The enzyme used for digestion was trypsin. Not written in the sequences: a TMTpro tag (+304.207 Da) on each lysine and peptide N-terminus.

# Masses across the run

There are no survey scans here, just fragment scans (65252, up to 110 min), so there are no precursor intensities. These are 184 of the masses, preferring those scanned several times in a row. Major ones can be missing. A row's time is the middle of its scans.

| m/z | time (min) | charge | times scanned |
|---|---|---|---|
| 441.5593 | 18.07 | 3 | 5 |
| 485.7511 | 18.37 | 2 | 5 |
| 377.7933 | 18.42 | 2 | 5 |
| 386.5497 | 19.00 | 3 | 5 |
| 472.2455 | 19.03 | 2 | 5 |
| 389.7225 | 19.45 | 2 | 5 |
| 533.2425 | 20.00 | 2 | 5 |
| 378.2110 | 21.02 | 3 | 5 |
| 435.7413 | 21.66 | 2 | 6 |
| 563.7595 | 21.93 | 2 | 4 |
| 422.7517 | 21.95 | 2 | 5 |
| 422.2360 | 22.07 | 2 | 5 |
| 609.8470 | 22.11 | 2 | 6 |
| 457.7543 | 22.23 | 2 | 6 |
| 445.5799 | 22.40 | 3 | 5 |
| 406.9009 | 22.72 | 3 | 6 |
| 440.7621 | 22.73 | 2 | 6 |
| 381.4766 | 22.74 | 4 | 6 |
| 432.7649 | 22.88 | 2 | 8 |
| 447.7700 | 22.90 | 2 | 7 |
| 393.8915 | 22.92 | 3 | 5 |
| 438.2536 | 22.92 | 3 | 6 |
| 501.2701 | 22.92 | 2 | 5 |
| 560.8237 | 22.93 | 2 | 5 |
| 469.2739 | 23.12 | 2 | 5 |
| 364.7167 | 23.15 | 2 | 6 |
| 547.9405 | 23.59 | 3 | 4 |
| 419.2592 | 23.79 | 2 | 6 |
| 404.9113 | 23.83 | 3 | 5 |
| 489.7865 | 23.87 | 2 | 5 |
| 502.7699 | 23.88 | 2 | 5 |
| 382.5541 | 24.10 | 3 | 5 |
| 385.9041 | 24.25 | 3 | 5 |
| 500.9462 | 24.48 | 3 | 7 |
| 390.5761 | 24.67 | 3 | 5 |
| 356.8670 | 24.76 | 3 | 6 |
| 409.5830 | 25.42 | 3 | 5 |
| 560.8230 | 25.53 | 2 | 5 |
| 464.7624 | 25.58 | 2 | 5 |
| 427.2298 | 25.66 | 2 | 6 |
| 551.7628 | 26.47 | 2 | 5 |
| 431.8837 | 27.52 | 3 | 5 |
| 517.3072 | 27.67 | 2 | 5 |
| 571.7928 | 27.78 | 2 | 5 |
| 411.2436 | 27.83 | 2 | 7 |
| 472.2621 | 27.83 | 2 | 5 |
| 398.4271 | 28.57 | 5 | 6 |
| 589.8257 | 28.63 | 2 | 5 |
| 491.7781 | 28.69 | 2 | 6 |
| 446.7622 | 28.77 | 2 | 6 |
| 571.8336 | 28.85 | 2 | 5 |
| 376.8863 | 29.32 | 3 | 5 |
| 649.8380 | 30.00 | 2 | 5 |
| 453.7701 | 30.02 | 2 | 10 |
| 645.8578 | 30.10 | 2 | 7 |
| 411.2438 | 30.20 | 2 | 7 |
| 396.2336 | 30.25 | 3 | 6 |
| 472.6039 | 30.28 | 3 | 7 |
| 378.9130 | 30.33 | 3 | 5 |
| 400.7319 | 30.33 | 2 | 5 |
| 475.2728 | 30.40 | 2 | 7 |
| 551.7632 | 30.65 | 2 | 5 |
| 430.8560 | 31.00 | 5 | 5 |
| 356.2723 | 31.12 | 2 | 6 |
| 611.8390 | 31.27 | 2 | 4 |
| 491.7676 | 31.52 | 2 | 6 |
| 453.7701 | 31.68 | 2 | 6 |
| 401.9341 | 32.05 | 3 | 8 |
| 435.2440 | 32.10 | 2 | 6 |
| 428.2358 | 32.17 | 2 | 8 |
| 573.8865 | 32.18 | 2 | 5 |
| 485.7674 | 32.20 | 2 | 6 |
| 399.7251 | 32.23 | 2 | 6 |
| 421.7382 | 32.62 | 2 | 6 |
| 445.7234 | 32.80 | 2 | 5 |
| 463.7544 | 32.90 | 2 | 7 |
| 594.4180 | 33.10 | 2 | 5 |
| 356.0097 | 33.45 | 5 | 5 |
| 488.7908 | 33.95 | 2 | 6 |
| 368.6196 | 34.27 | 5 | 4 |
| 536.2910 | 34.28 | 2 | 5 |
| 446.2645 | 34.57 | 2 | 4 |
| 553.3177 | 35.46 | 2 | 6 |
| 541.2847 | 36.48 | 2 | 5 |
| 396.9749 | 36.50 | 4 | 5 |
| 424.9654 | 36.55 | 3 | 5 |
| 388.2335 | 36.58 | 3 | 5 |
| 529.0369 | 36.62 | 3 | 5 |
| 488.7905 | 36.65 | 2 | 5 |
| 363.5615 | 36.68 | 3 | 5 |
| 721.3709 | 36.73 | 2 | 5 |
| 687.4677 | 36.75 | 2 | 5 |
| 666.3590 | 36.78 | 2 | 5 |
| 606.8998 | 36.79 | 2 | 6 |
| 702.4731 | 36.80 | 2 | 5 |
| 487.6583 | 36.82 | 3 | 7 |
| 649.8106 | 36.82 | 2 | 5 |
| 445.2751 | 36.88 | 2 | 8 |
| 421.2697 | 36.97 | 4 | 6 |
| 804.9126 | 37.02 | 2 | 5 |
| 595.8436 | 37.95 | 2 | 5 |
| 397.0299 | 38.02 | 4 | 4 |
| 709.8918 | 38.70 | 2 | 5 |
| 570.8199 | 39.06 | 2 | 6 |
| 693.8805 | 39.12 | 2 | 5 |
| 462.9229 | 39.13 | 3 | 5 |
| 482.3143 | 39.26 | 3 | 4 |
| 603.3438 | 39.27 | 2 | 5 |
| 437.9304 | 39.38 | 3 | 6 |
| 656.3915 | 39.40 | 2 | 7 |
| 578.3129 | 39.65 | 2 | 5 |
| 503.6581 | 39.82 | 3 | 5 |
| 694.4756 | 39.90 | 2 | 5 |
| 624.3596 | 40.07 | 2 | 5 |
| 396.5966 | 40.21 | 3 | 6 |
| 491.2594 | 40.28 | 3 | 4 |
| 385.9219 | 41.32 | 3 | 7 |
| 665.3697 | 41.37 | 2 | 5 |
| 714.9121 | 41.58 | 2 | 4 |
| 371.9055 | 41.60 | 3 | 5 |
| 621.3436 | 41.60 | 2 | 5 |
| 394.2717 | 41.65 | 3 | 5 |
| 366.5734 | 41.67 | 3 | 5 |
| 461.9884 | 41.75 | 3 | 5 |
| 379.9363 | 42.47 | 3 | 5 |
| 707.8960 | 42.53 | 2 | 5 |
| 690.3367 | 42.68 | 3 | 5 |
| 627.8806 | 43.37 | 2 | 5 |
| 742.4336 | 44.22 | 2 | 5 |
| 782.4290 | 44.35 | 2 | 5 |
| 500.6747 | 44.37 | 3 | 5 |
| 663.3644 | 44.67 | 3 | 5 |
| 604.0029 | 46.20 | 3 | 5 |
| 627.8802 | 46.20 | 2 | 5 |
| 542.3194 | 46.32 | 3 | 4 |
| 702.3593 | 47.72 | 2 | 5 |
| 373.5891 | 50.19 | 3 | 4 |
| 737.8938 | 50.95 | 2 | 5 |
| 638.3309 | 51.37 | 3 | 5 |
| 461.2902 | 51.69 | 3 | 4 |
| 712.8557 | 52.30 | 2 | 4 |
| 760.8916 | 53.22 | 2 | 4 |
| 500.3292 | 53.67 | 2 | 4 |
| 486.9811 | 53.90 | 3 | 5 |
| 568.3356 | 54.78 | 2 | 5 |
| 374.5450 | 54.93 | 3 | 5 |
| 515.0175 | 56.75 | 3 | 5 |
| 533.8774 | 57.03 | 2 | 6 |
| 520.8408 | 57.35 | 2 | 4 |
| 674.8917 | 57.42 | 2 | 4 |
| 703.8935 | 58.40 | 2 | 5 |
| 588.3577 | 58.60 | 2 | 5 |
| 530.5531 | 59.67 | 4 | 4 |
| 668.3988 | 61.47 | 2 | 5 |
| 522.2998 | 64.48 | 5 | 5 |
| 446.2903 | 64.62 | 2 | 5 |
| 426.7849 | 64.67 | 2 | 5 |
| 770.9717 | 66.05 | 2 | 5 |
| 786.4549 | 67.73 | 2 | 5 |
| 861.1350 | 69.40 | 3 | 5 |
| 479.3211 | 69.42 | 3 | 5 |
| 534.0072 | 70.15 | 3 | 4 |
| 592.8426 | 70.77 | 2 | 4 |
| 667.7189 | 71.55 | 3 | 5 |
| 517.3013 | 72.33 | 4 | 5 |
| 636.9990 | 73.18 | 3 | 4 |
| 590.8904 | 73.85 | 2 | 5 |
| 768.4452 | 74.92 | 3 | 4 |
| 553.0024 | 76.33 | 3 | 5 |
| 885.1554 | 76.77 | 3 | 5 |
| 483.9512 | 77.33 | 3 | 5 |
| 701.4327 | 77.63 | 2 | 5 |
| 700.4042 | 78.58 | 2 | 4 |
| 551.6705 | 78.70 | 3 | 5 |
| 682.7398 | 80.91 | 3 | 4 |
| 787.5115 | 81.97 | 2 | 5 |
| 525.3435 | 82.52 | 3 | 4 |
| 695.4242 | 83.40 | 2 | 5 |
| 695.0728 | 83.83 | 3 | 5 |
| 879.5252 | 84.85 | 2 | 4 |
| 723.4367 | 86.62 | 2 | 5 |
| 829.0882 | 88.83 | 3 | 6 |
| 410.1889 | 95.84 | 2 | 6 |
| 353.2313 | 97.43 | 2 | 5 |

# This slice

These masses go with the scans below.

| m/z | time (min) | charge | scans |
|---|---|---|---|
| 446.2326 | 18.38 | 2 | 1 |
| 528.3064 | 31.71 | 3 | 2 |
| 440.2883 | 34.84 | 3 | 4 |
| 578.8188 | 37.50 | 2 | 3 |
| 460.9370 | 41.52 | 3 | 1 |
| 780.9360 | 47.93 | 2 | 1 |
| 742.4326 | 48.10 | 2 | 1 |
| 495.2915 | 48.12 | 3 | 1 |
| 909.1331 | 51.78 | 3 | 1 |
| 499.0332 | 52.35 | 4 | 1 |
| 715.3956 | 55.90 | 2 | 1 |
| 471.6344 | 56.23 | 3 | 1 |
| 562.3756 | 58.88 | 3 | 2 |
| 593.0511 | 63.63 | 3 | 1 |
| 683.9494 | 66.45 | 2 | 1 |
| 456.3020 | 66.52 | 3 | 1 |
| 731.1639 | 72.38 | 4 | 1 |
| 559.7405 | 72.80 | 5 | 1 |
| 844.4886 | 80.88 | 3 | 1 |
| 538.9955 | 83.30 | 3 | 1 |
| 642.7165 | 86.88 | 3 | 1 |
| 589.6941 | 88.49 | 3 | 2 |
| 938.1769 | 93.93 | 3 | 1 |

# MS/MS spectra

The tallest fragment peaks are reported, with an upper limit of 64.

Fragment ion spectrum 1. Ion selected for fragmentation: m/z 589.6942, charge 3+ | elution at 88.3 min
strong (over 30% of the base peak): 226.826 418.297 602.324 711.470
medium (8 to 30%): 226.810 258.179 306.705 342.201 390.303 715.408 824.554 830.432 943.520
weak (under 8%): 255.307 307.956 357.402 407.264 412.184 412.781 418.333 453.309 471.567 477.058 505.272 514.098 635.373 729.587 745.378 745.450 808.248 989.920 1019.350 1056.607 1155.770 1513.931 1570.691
Rank 1: IPPVLIDLPSVSGR
Reliability: secure
Annotated peaks:
internal LID: 342.201
a1: 390.303
internal PPVL: 407.264
b1: 418.297
y5: 505.272
y6: 602.324
internal PPVLID: 635.373
b4: 711.470
y7: 715.408
b5: 824.554
y8: 830.432
y9: 943.520
y10: 1056.607

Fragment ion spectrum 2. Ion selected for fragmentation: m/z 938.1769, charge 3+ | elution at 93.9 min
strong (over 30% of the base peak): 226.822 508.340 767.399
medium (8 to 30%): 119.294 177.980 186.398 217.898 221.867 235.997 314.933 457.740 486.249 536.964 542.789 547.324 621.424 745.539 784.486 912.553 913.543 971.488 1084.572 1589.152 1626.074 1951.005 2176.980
Rank 1: NSNFFGLVDGLN[Deamidated]FAVQYLGK
Reliability: favoured
Alternative assignments: NSNFFGLVDGLNFAVQ[Deamidated]YLGK [outside chance]
Annotated peaks for the first candidate:
y2: 508.340
y3: 621.424
b4: 767.399
y4: 784.486
y5: 912.553
b6: 971.488
b7: 1084.572

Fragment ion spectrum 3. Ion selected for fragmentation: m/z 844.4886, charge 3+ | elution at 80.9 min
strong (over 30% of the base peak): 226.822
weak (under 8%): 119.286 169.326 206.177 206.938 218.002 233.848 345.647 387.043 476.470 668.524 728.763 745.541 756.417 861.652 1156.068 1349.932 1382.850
Rank 1: no reliable match

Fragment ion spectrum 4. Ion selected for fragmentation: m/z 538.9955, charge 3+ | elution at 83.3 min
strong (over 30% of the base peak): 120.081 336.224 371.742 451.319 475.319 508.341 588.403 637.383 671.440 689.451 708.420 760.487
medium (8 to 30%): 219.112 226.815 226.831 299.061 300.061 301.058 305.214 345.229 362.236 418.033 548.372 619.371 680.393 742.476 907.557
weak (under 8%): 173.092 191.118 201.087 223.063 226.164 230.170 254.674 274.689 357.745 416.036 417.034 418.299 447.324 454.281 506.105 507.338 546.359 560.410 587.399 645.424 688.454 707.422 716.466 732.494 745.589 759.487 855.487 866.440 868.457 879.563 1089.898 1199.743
Rank 1: GLLTAFAEGK
Reliability: secure
Annotated peaks:
Imm-F: 120.081
internal TA: 173.092
internal AF-CO: 191.118
internal AE: 201.087
internal AF: 219.112
y1(2+): 226.164
y2(2+): 254.674
intact tag: 305.214
b1: 362.236
a2: 447.324
y1: 451.319
b2: 475.319
y2: 508.341
a3: 560.410
b3: 588.403
y3-H2O: 619.371
y3: 637.383
b4-H2O: 671.440
b4: 689.451
y4: 708.420
a5: 732.494
b5-H2O: 742.476
b5: 760.487
y5: 855.487
a6: 879.563
b6: 907.557

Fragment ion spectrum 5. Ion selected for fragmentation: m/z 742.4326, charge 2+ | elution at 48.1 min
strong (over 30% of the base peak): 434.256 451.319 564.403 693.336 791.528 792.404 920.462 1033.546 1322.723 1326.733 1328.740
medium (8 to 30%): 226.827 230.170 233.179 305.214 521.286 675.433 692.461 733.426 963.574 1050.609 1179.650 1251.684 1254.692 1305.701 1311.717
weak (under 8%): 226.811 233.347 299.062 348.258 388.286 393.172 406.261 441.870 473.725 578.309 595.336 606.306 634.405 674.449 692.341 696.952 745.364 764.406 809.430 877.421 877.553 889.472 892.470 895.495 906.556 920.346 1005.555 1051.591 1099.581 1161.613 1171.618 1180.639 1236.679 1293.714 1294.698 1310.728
Rank 1: ESGDVQIK
Reliability: secure
Annotated peaks:
intact tag: 305.214
a1: 406.261
b1: 434.256
y1: 451.319
b2: 521.286
y2: 564.403
b3: 578.309
y3-H2O: 674.449
y3-NH3: 675.433
y3: 692.461
b4: 693.336
precursor-H2O(2+): 733.426
a5: 764.406
y4: 791.528
b5: 792.404
a6: 892.470
y5: 906.556
b6: 920.462
y6: 963.574
a7: 1005.555
b7: 1033.546
y7: 1050.609

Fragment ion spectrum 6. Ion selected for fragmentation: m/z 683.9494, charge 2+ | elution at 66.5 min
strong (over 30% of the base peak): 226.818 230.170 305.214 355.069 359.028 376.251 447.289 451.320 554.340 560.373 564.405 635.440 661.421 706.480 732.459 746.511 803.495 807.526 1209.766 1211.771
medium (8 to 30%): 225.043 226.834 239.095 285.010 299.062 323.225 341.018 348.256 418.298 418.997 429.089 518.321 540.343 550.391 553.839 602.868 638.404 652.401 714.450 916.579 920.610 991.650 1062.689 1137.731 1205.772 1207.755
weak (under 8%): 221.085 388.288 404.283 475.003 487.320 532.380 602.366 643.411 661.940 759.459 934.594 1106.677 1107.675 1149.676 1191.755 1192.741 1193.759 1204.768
Rank 1: AALTAALK
Reliability: secure
Annotated peaks:
intact tag: 305.214
a1: 348.256
b1: 376.251
b2: 447.289
y1: 451.320
y7-H2O(2+): 487.320
a3: 532.380
b3: 560.373
y2: 564.405
y3: 635.440
b4-H2O: 643.411
b4: 661.421
y4: 706.480
b5-H2O: 714.450
b5: 732.459
b6: 803.495
y5: 807.526
b7: 916.579
y6: 920.610
y7: 991.650

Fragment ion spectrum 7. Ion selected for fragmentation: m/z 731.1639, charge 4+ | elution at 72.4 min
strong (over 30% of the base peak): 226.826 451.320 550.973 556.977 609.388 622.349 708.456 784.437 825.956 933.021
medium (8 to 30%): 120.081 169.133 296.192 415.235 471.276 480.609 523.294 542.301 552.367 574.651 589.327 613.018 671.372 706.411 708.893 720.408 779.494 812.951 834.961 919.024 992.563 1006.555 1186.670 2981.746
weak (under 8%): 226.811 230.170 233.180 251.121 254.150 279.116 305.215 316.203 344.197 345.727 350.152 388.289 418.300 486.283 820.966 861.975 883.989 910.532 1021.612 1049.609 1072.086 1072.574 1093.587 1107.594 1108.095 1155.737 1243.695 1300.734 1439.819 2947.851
Rank 1: RATLMTAHGPVQTPVFMAVGTK
Reliability: secure
Annotated peaks:
Imm-F: 120.081
internal FM-CO: 251.121
internal GPV: 254.150
internal FM: 279.116
y3-H2O(2+): 296.192
intact tag: 305.215
internal PVF: 344.197
y4-H2O(2+): 345.727
internal FMA: 350.152
b9(3+): 415.235
y1: 451.320
b11(3+): 480.609
b12(3+): 523.294
y2: 552.367
b13(3+): 556.977
b14(3+): 589.327
y3: 609.388
b9(2+): 622.349
b16(3+): 671.372
y4: 708.456
b11(2+): 720.408
y5: 779.494
b12(2+): 784.437
b13-H2O(2+): 825.956
b13(2+): 834.961
y6: 910.532
b15(2+): 933.021
b16(2+): 1006.555
a7: 1021.612
b7: 1049.609
b17(2+): 1072.086
b18(2+): 1107.594
b18(2+) M+1: 1108.095
b8: 1186.670
b9: 1243.695
b11: 1439.819

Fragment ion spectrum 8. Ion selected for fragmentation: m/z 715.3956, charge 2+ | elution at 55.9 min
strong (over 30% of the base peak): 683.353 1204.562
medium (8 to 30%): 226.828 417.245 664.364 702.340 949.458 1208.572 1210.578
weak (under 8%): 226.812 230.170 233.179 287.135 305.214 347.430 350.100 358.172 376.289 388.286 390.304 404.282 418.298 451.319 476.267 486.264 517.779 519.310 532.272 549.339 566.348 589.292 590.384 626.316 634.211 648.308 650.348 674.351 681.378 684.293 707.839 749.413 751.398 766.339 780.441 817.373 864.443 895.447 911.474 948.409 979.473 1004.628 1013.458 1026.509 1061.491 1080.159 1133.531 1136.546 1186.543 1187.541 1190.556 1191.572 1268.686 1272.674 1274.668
Rank 1: VDMVDDK
Reliability: probable
Annotated peaks:
intact tag: 305.214
a1: 376.289
b1: 404.282
y1: 451.319
b2: 519.310
y2: 566.348
b3: 650.348
y3: 681.378
b4: 749.413
y4: 780.441
b5: 864.443
y5: 911.474
b6: 979.473
y6: 1026.509

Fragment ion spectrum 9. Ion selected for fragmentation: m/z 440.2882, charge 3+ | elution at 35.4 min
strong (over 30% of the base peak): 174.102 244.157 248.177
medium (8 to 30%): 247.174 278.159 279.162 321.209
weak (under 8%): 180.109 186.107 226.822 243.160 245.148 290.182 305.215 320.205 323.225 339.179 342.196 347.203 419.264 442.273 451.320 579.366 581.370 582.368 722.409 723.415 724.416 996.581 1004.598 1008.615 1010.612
Rank 1: none found

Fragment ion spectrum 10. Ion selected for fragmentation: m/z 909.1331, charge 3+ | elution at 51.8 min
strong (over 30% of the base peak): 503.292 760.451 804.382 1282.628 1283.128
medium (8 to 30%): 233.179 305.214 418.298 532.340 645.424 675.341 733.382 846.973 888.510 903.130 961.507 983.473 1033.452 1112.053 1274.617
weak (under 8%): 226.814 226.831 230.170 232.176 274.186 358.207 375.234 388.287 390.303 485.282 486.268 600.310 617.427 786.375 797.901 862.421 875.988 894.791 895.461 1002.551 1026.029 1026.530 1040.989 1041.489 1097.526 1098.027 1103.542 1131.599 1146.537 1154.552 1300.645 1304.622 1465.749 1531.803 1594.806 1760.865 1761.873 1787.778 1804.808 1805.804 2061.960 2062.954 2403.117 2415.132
Rank 1: LNLDQNEEKGGDEGDQTVR
Reliability: secure
Annotated peaks:
y2: 274.186
intact tag: 305.214
y3-NH3: 358.207
y3: 375.234
a1: 390.303
b1: 418.298
y4-H2O: 485.282
y4-NH3: 486.268
y4: 503.292
b2: 532.340
y5-H2O: 600.310
a3: 617.427
b3: 645.424
y6: 675.341
y11(2+): 733.382
b4: 760.451
y7-H2O: 786.375
y12(2+): 797.901
y7: 804.382
b9(2+): 846.973
y13(2+): 862.421
b5: 888.510
precursor-H2O(3+): 903.130
b12(2+): 961.507
y15(2+): 983.473
b6: 1002.551
b13(2+): 1026.029
b13(2+) M+1: 1026.530
y10: 1033.452
y16(2+): 1040.989
y16(2+) M+1: 1041.489
y17(2+): 1097.526
y17(2+) M+1: 1098.027
b15-NH3(2+): 1103.542
b15(2+): 1112.053
b7: 1131.599
y18(2+): 1154.552
y11: 1465.749
y12: 1594.806
y16-H2O: 2062.954

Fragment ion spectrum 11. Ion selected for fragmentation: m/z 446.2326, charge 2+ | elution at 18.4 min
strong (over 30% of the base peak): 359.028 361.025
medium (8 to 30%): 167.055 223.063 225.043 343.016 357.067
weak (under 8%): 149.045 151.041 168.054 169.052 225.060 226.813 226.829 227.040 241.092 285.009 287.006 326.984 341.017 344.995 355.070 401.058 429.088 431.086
Rank 1: unknown

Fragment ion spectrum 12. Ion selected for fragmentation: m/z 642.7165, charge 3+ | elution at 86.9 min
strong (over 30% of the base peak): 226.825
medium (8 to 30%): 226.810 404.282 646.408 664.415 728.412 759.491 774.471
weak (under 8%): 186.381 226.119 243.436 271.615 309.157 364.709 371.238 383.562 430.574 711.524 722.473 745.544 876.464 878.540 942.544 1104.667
Rank 1: VLEIPQTLPM[Oxidation]LPVR
Reliability: probable
Annotated peaks:
y6(2+): 364.709
y3: 371.238
b1: 404.282
b3: 646.408
y6-CH4SO: 664.415
y6: 728.412
b4: 759.491
y8-CH4SO: 878.540
y8: 942.544

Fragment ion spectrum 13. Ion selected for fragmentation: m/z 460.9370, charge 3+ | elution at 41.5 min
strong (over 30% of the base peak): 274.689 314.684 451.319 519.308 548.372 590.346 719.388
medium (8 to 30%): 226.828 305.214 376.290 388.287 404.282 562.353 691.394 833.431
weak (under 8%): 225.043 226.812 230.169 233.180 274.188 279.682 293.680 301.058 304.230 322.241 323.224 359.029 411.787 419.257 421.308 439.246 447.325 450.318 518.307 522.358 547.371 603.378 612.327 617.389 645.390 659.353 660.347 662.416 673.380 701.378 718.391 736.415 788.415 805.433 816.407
Rank 1: VDAENPK
Reliability: secure
Annotated peaks:
y2(2+): 274.689
intact tag: 305.214
a1: 376.290
b1: 404.282
y1: 451.319
b2: 519.308
y2: 548.372
a3: 562.353
b3: 590.346
y3-NH3: 645.390
y3: 662.416
a4: 691.394
b4-H2O: 701.378
b4: 719.388
a5: 805.433
b5-NH3: 816.407
b5: 833.431

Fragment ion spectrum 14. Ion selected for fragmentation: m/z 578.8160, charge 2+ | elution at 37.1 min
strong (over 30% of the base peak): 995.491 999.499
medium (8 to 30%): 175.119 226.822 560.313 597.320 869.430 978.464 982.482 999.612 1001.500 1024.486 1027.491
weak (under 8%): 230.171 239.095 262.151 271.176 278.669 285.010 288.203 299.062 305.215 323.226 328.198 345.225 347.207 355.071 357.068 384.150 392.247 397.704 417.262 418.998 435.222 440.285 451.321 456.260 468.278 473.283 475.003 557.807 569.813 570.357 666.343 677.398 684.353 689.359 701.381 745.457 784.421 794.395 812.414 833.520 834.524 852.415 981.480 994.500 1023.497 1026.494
Rank 1: YESQGLR
Reliability: secure
Annotated peaks:
y1: 175.119
y2-NH3: 271.176
y2: 288.203
intact tag: 305.215
y3-NH3: 328.198
y3: 345.225
a1: 440.285
y4-NH3: 456.260
b1: 468.278
y4: 473.283
y5: 560.313
precursor-H2O(2+): 569.813
b2: 597.320
b3-H2O: 666.343
b3: 684.353
y6: 689.359
a4: 784.421
b4-H2O: 794.395
b4: 812.414
b5-NH3: 852.415
b5: 869.430

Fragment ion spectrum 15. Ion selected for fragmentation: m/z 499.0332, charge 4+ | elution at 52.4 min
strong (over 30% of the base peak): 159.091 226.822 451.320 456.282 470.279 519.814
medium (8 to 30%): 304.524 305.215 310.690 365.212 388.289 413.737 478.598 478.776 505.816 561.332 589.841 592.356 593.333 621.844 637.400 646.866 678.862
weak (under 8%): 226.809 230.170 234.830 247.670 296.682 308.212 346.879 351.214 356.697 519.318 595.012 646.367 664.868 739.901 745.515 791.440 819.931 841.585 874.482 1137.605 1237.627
Rank 1: MRHPLVM[Oxidation]GNWK
Reliability: secure
Annotated peaks:
Imm-W: 159.091
b2(2+): 296.682
intact tag: 305.215
y2-NH3(2+): 310.690
b6(3+): 346.879
b3-NH3(2+): 356.697
b3(2+): 365.212
b4(2+): 413.737
y1: 451.320
b5(2+): 470.279
b6(2+): 519.814
b2: 592.356
b7(2+): 593.333
b8(2+): 621.844
y2: 637.400
b9(2+): 678.862
y4-NH3: 791.440

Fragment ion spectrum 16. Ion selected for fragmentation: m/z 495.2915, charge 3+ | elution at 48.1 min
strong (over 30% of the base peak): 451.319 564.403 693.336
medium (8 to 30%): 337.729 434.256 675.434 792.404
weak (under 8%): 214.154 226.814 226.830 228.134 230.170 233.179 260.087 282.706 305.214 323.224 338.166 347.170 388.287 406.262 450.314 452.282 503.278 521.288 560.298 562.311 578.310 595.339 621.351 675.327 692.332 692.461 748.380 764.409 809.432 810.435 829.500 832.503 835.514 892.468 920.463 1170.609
Same neutral mass as scan 5, in a different charge state and at about the same time. Recurring here: that scan's b2, b3, b4, b5, b6, y1, y2 and y3.
Rank 1: ESGDVQIK
Reliability: secure
Annotated peaks:
internal VQ: 228.134
internal SGD: 260.087
y2(2+): 282.706
intact tag: 305.214
a1: 406.262
b1: 434.256
y1: 451.319
b2-H2O: 503.278
b2: 521.288
b3-H2O: 560.298
y2: 564.403
b3: 578.310
b4-H2O: 675.327
y3-NH3: 675.434
y3: 692.461
b4: 693.336
a5: 764.409
b5: 792.404
a6: 892.468
b6: 920.463

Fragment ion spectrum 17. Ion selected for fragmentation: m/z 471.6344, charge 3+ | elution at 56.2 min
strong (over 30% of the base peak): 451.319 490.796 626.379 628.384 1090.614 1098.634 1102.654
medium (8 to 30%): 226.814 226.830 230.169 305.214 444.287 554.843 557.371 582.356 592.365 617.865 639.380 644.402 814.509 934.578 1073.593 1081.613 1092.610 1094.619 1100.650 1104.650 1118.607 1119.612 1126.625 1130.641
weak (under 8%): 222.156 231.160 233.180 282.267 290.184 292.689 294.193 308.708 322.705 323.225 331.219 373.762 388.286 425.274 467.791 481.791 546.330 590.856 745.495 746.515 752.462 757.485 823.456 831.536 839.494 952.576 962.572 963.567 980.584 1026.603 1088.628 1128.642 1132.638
Rank 1: RISLGMK
Reliability: secure
Annotated peaks:
b1(2+): 231.160
intact tag: 305.214
b3-NH3(2+): 322.705
b3(2+): 331.219
y1: 451.319
y6-H2O(2+): 467.791
b6(2+): 481.791
b2-NH3: 557.371
y2: 582.356
y3: 639.380
b3-NH3: 644.402
y4: 752.462
b4-NH3: 757.485
b5-NH3: 814.509
b5: 831.536
y5: 839.494
y6-H2O: 934.578
y6: 952.576
b6: 962.572

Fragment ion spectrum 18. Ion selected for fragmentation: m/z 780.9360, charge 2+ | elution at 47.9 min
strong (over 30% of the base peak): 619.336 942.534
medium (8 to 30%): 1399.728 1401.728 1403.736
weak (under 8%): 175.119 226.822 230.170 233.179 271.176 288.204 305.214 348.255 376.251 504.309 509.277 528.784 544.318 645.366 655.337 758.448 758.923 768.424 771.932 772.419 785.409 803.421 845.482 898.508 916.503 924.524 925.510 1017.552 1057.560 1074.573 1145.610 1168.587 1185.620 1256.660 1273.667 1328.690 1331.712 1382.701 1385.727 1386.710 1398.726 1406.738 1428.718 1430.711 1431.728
Rank 1: AQDPSLTGAQIR
Reliability: secure
Annotated peaks:
y1: 175.119
y2-NH3: 271.176
y2: 288.204
intact tag: 305.214
a1: 348.255
b1: 376.251
b2: 504.309
y5: 544.318
b3: 619.336
y6: 645.366
y7: 758.448
precursor-H2O(2+): 771.932
precursor-NH3(2+): 772.419
b5-H2O: 785.409
b5: 803.421
y8: 845.482
b6: 916.503
y9-H2O: 924.524
y9-NH3: 925.510
y9: 942.534
b7: 1017.552
y10: 1057.560
b8: 1074.573
b9: 1145.610
y11-NH3: 1168.587
y11: 1185.620
b10: 1273.667

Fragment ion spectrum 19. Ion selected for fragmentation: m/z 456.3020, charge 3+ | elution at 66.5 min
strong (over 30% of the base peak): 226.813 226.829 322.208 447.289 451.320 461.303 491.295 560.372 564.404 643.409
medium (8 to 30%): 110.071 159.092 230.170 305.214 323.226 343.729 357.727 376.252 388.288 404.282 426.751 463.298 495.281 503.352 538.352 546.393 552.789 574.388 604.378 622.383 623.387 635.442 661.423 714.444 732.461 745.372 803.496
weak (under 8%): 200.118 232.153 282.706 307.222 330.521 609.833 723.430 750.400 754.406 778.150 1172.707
Same neutral mass as scan 6, at another charge and at about the same time. Recurring here: that scan's b2, b3, b4, b5, b6, y1, y2 and y3.
Rank 1: AALTAALK
Reliability: secure
Annotated peaks:
y2(2+): 282.706
intact tag: 305.214
b1: 376.252
b2: 447.289
y1: 451.320
y2-H2O: 546.393
b3: 560.372
y2: 564.404
y3: 635.442
b4-H2O: 643.409
b4: 661.423
b5-H2O: 714.444
b5: 732.461
b6: 803.496

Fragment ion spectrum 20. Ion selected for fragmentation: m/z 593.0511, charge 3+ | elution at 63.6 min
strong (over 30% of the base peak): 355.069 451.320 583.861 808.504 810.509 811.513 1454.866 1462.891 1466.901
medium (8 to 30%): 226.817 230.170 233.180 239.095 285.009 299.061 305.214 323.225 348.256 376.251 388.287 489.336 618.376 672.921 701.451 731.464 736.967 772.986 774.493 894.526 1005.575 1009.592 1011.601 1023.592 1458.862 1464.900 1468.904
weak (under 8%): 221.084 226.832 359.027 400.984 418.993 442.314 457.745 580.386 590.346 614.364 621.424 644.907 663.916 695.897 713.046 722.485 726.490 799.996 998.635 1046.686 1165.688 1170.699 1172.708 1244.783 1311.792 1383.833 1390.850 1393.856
Rank 1: ALELYKK
Reliability: secure
Annotated peaks:
intact tag: 305.214
a1: 348.256
b1: 376.251
y2(2+): 442.314
y1: 451.320
b2: 489.336
y4(2+): 580.386
b3: 618.376
y5(2+): 644.907
b6(2+): 663.916
y6(2+): 701.451
b4: 731.464
b5: 894.526
y3: 1046.686

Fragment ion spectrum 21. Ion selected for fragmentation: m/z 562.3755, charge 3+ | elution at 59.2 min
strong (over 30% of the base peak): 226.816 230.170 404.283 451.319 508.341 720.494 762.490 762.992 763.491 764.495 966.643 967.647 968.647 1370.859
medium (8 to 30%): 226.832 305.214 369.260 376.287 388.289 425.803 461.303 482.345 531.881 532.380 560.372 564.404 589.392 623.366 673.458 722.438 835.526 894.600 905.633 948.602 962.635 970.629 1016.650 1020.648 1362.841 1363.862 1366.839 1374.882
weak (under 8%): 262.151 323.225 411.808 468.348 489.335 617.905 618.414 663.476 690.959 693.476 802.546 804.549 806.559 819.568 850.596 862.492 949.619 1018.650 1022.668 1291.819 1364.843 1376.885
Rank 1: KLLVDGK
Reliability: secure
Annotated peaks:
intact tag: 305.214
b1(2+): 369.260
b2(2+): 425.803
y1: 451.319
b3(2+): 482.345
y2: 508.341
b4(2+): 531.881
b4(2+) M+1: 532.380
b5(2+): 589.392
b6(2+): 617.905
y3: 623.366
y4: 722.438
y5: 835.526
b2: 850.596
y6: 948.602

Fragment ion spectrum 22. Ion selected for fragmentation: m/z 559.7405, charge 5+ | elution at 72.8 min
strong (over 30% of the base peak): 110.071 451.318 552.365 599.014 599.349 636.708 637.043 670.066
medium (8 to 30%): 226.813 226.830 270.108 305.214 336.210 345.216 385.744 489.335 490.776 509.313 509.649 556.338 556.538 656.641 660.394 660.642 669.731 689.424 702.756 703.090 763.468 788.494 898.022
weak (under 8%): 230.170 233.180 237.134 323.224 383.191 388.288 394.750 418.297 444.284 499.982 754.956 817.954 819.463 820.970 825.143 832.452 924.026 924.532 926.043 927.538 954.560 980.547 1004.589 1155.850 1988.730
Rank 1: RLSFGDLKPGDLVVHTK
Reliability: secure
Annotated peaks:
Imm-H: 110.071
internal VH: 237.134
internal PGD: 270.108
intact tag: 305.214
y3-H2O(2+): 336.210
y3(2+): 345.216
internal PGDL: 383.191
y4-H2O(2+): 385.744
y4(2+): 394.750
y5(2+): 444.284
y1: 451.318
b6(2+): 490.776
b8(3+): 509.313
b8(3+) M+1: 509.649
y2: 552.365
precursor-NH3(5+): 556.338
precursor-NH3(5+) M+1: 556.538
b11(3+): 599.014
b11(3+) M+1: 599.349
b12(3+): 636.708
b12(3+) M+1: 637.043
b13(3+): 669.731
y3: 689.424
b14(3+): 702.756
b14(3+) M+1: 703.090
b8-NH3(2+): 754.956
b8(2+): 763.468
y4: 788.494
b11(2+): 898.022
b12(2+): 954.560
b6: 980.547

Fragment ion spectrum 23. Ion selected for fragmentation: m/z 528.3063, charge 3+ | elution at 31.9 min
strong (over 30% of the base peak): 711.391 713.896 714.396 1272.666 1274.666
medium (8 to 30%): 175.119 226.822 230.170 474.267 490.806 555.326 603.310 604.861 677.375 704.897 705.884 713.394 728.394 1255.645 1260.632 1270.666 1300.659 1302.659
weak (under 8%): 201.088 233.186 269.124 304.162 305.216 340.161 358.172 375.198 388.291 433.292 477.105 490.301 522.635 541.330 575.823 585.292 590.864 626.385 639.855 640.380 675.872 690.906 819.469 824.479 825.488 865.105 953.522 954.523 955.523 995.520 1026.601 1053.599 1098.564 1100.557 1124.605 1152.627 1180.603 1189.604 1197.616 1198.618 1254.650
Rank 1: QKDEVAER
Reliability: secure
Annotated peaks:
y1: 175.119
y2: 304.162
intact tag: 305.216
y3-NH3: 358.172
y3: 375.198
b2(2+): 433.292
y4: 474.267
b3(2+): 490.806
precursor-NH3(3+): 522.635
b4(2+): 555.326
y7(2+): 575.823
y5: 603.310
b5(2+): 604.861
b6(2+): 640.380
internal KDE: 677.375
b7(2+): 704.897

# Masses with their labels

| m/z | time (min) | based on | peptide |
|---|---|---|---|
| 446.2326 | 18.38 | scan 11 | unknown |
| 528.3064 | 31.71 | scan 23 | QKDEVAER |
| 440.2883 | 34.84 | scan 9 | unknown |
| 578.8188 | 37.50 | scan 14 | YESQGLR |
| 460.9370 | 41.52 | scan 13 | VDAENPK |
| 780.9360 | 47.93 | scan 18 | AQDPSLTGAQIR |
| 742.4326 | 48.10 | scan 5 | ESGDVQIK |
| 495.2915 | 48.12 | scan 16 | ESGDVQIK |
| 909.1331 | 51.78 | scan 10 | LNLDQNEEKGGDEGDQTVR |
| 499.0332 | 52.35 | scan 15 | MRHPLVM[Oxidation]GNWK |
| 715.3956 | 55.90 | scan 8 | VDMVDDK |
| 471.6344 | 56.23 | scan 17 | RISLGMK |
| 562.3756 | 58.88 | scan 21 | KLLVDGK |
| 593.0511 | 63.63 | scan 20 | ALELYKK |
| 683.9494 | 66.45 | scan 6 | AALTAALK |
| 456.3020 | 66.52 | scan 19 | AALTAALK |
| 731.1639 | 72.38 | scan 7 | RATLMTAHGPVQTPVFMAVGTK |
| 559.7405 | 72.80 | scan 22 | RLSFGDLKPGDLVVHTK |
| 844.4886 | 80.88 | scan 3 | unknown |
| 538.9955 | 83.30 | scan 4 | GLLTAFAEGK |
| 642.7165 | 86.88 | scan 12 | VLEIPQTLPM[Oxidation]LPVR |
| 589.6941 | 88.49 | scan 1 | IPPVLIDLPSVSGR |
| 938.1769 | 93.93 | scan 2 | NSNFFGLVDGLN[Deamidated]FAVQYLGK (uncertain) |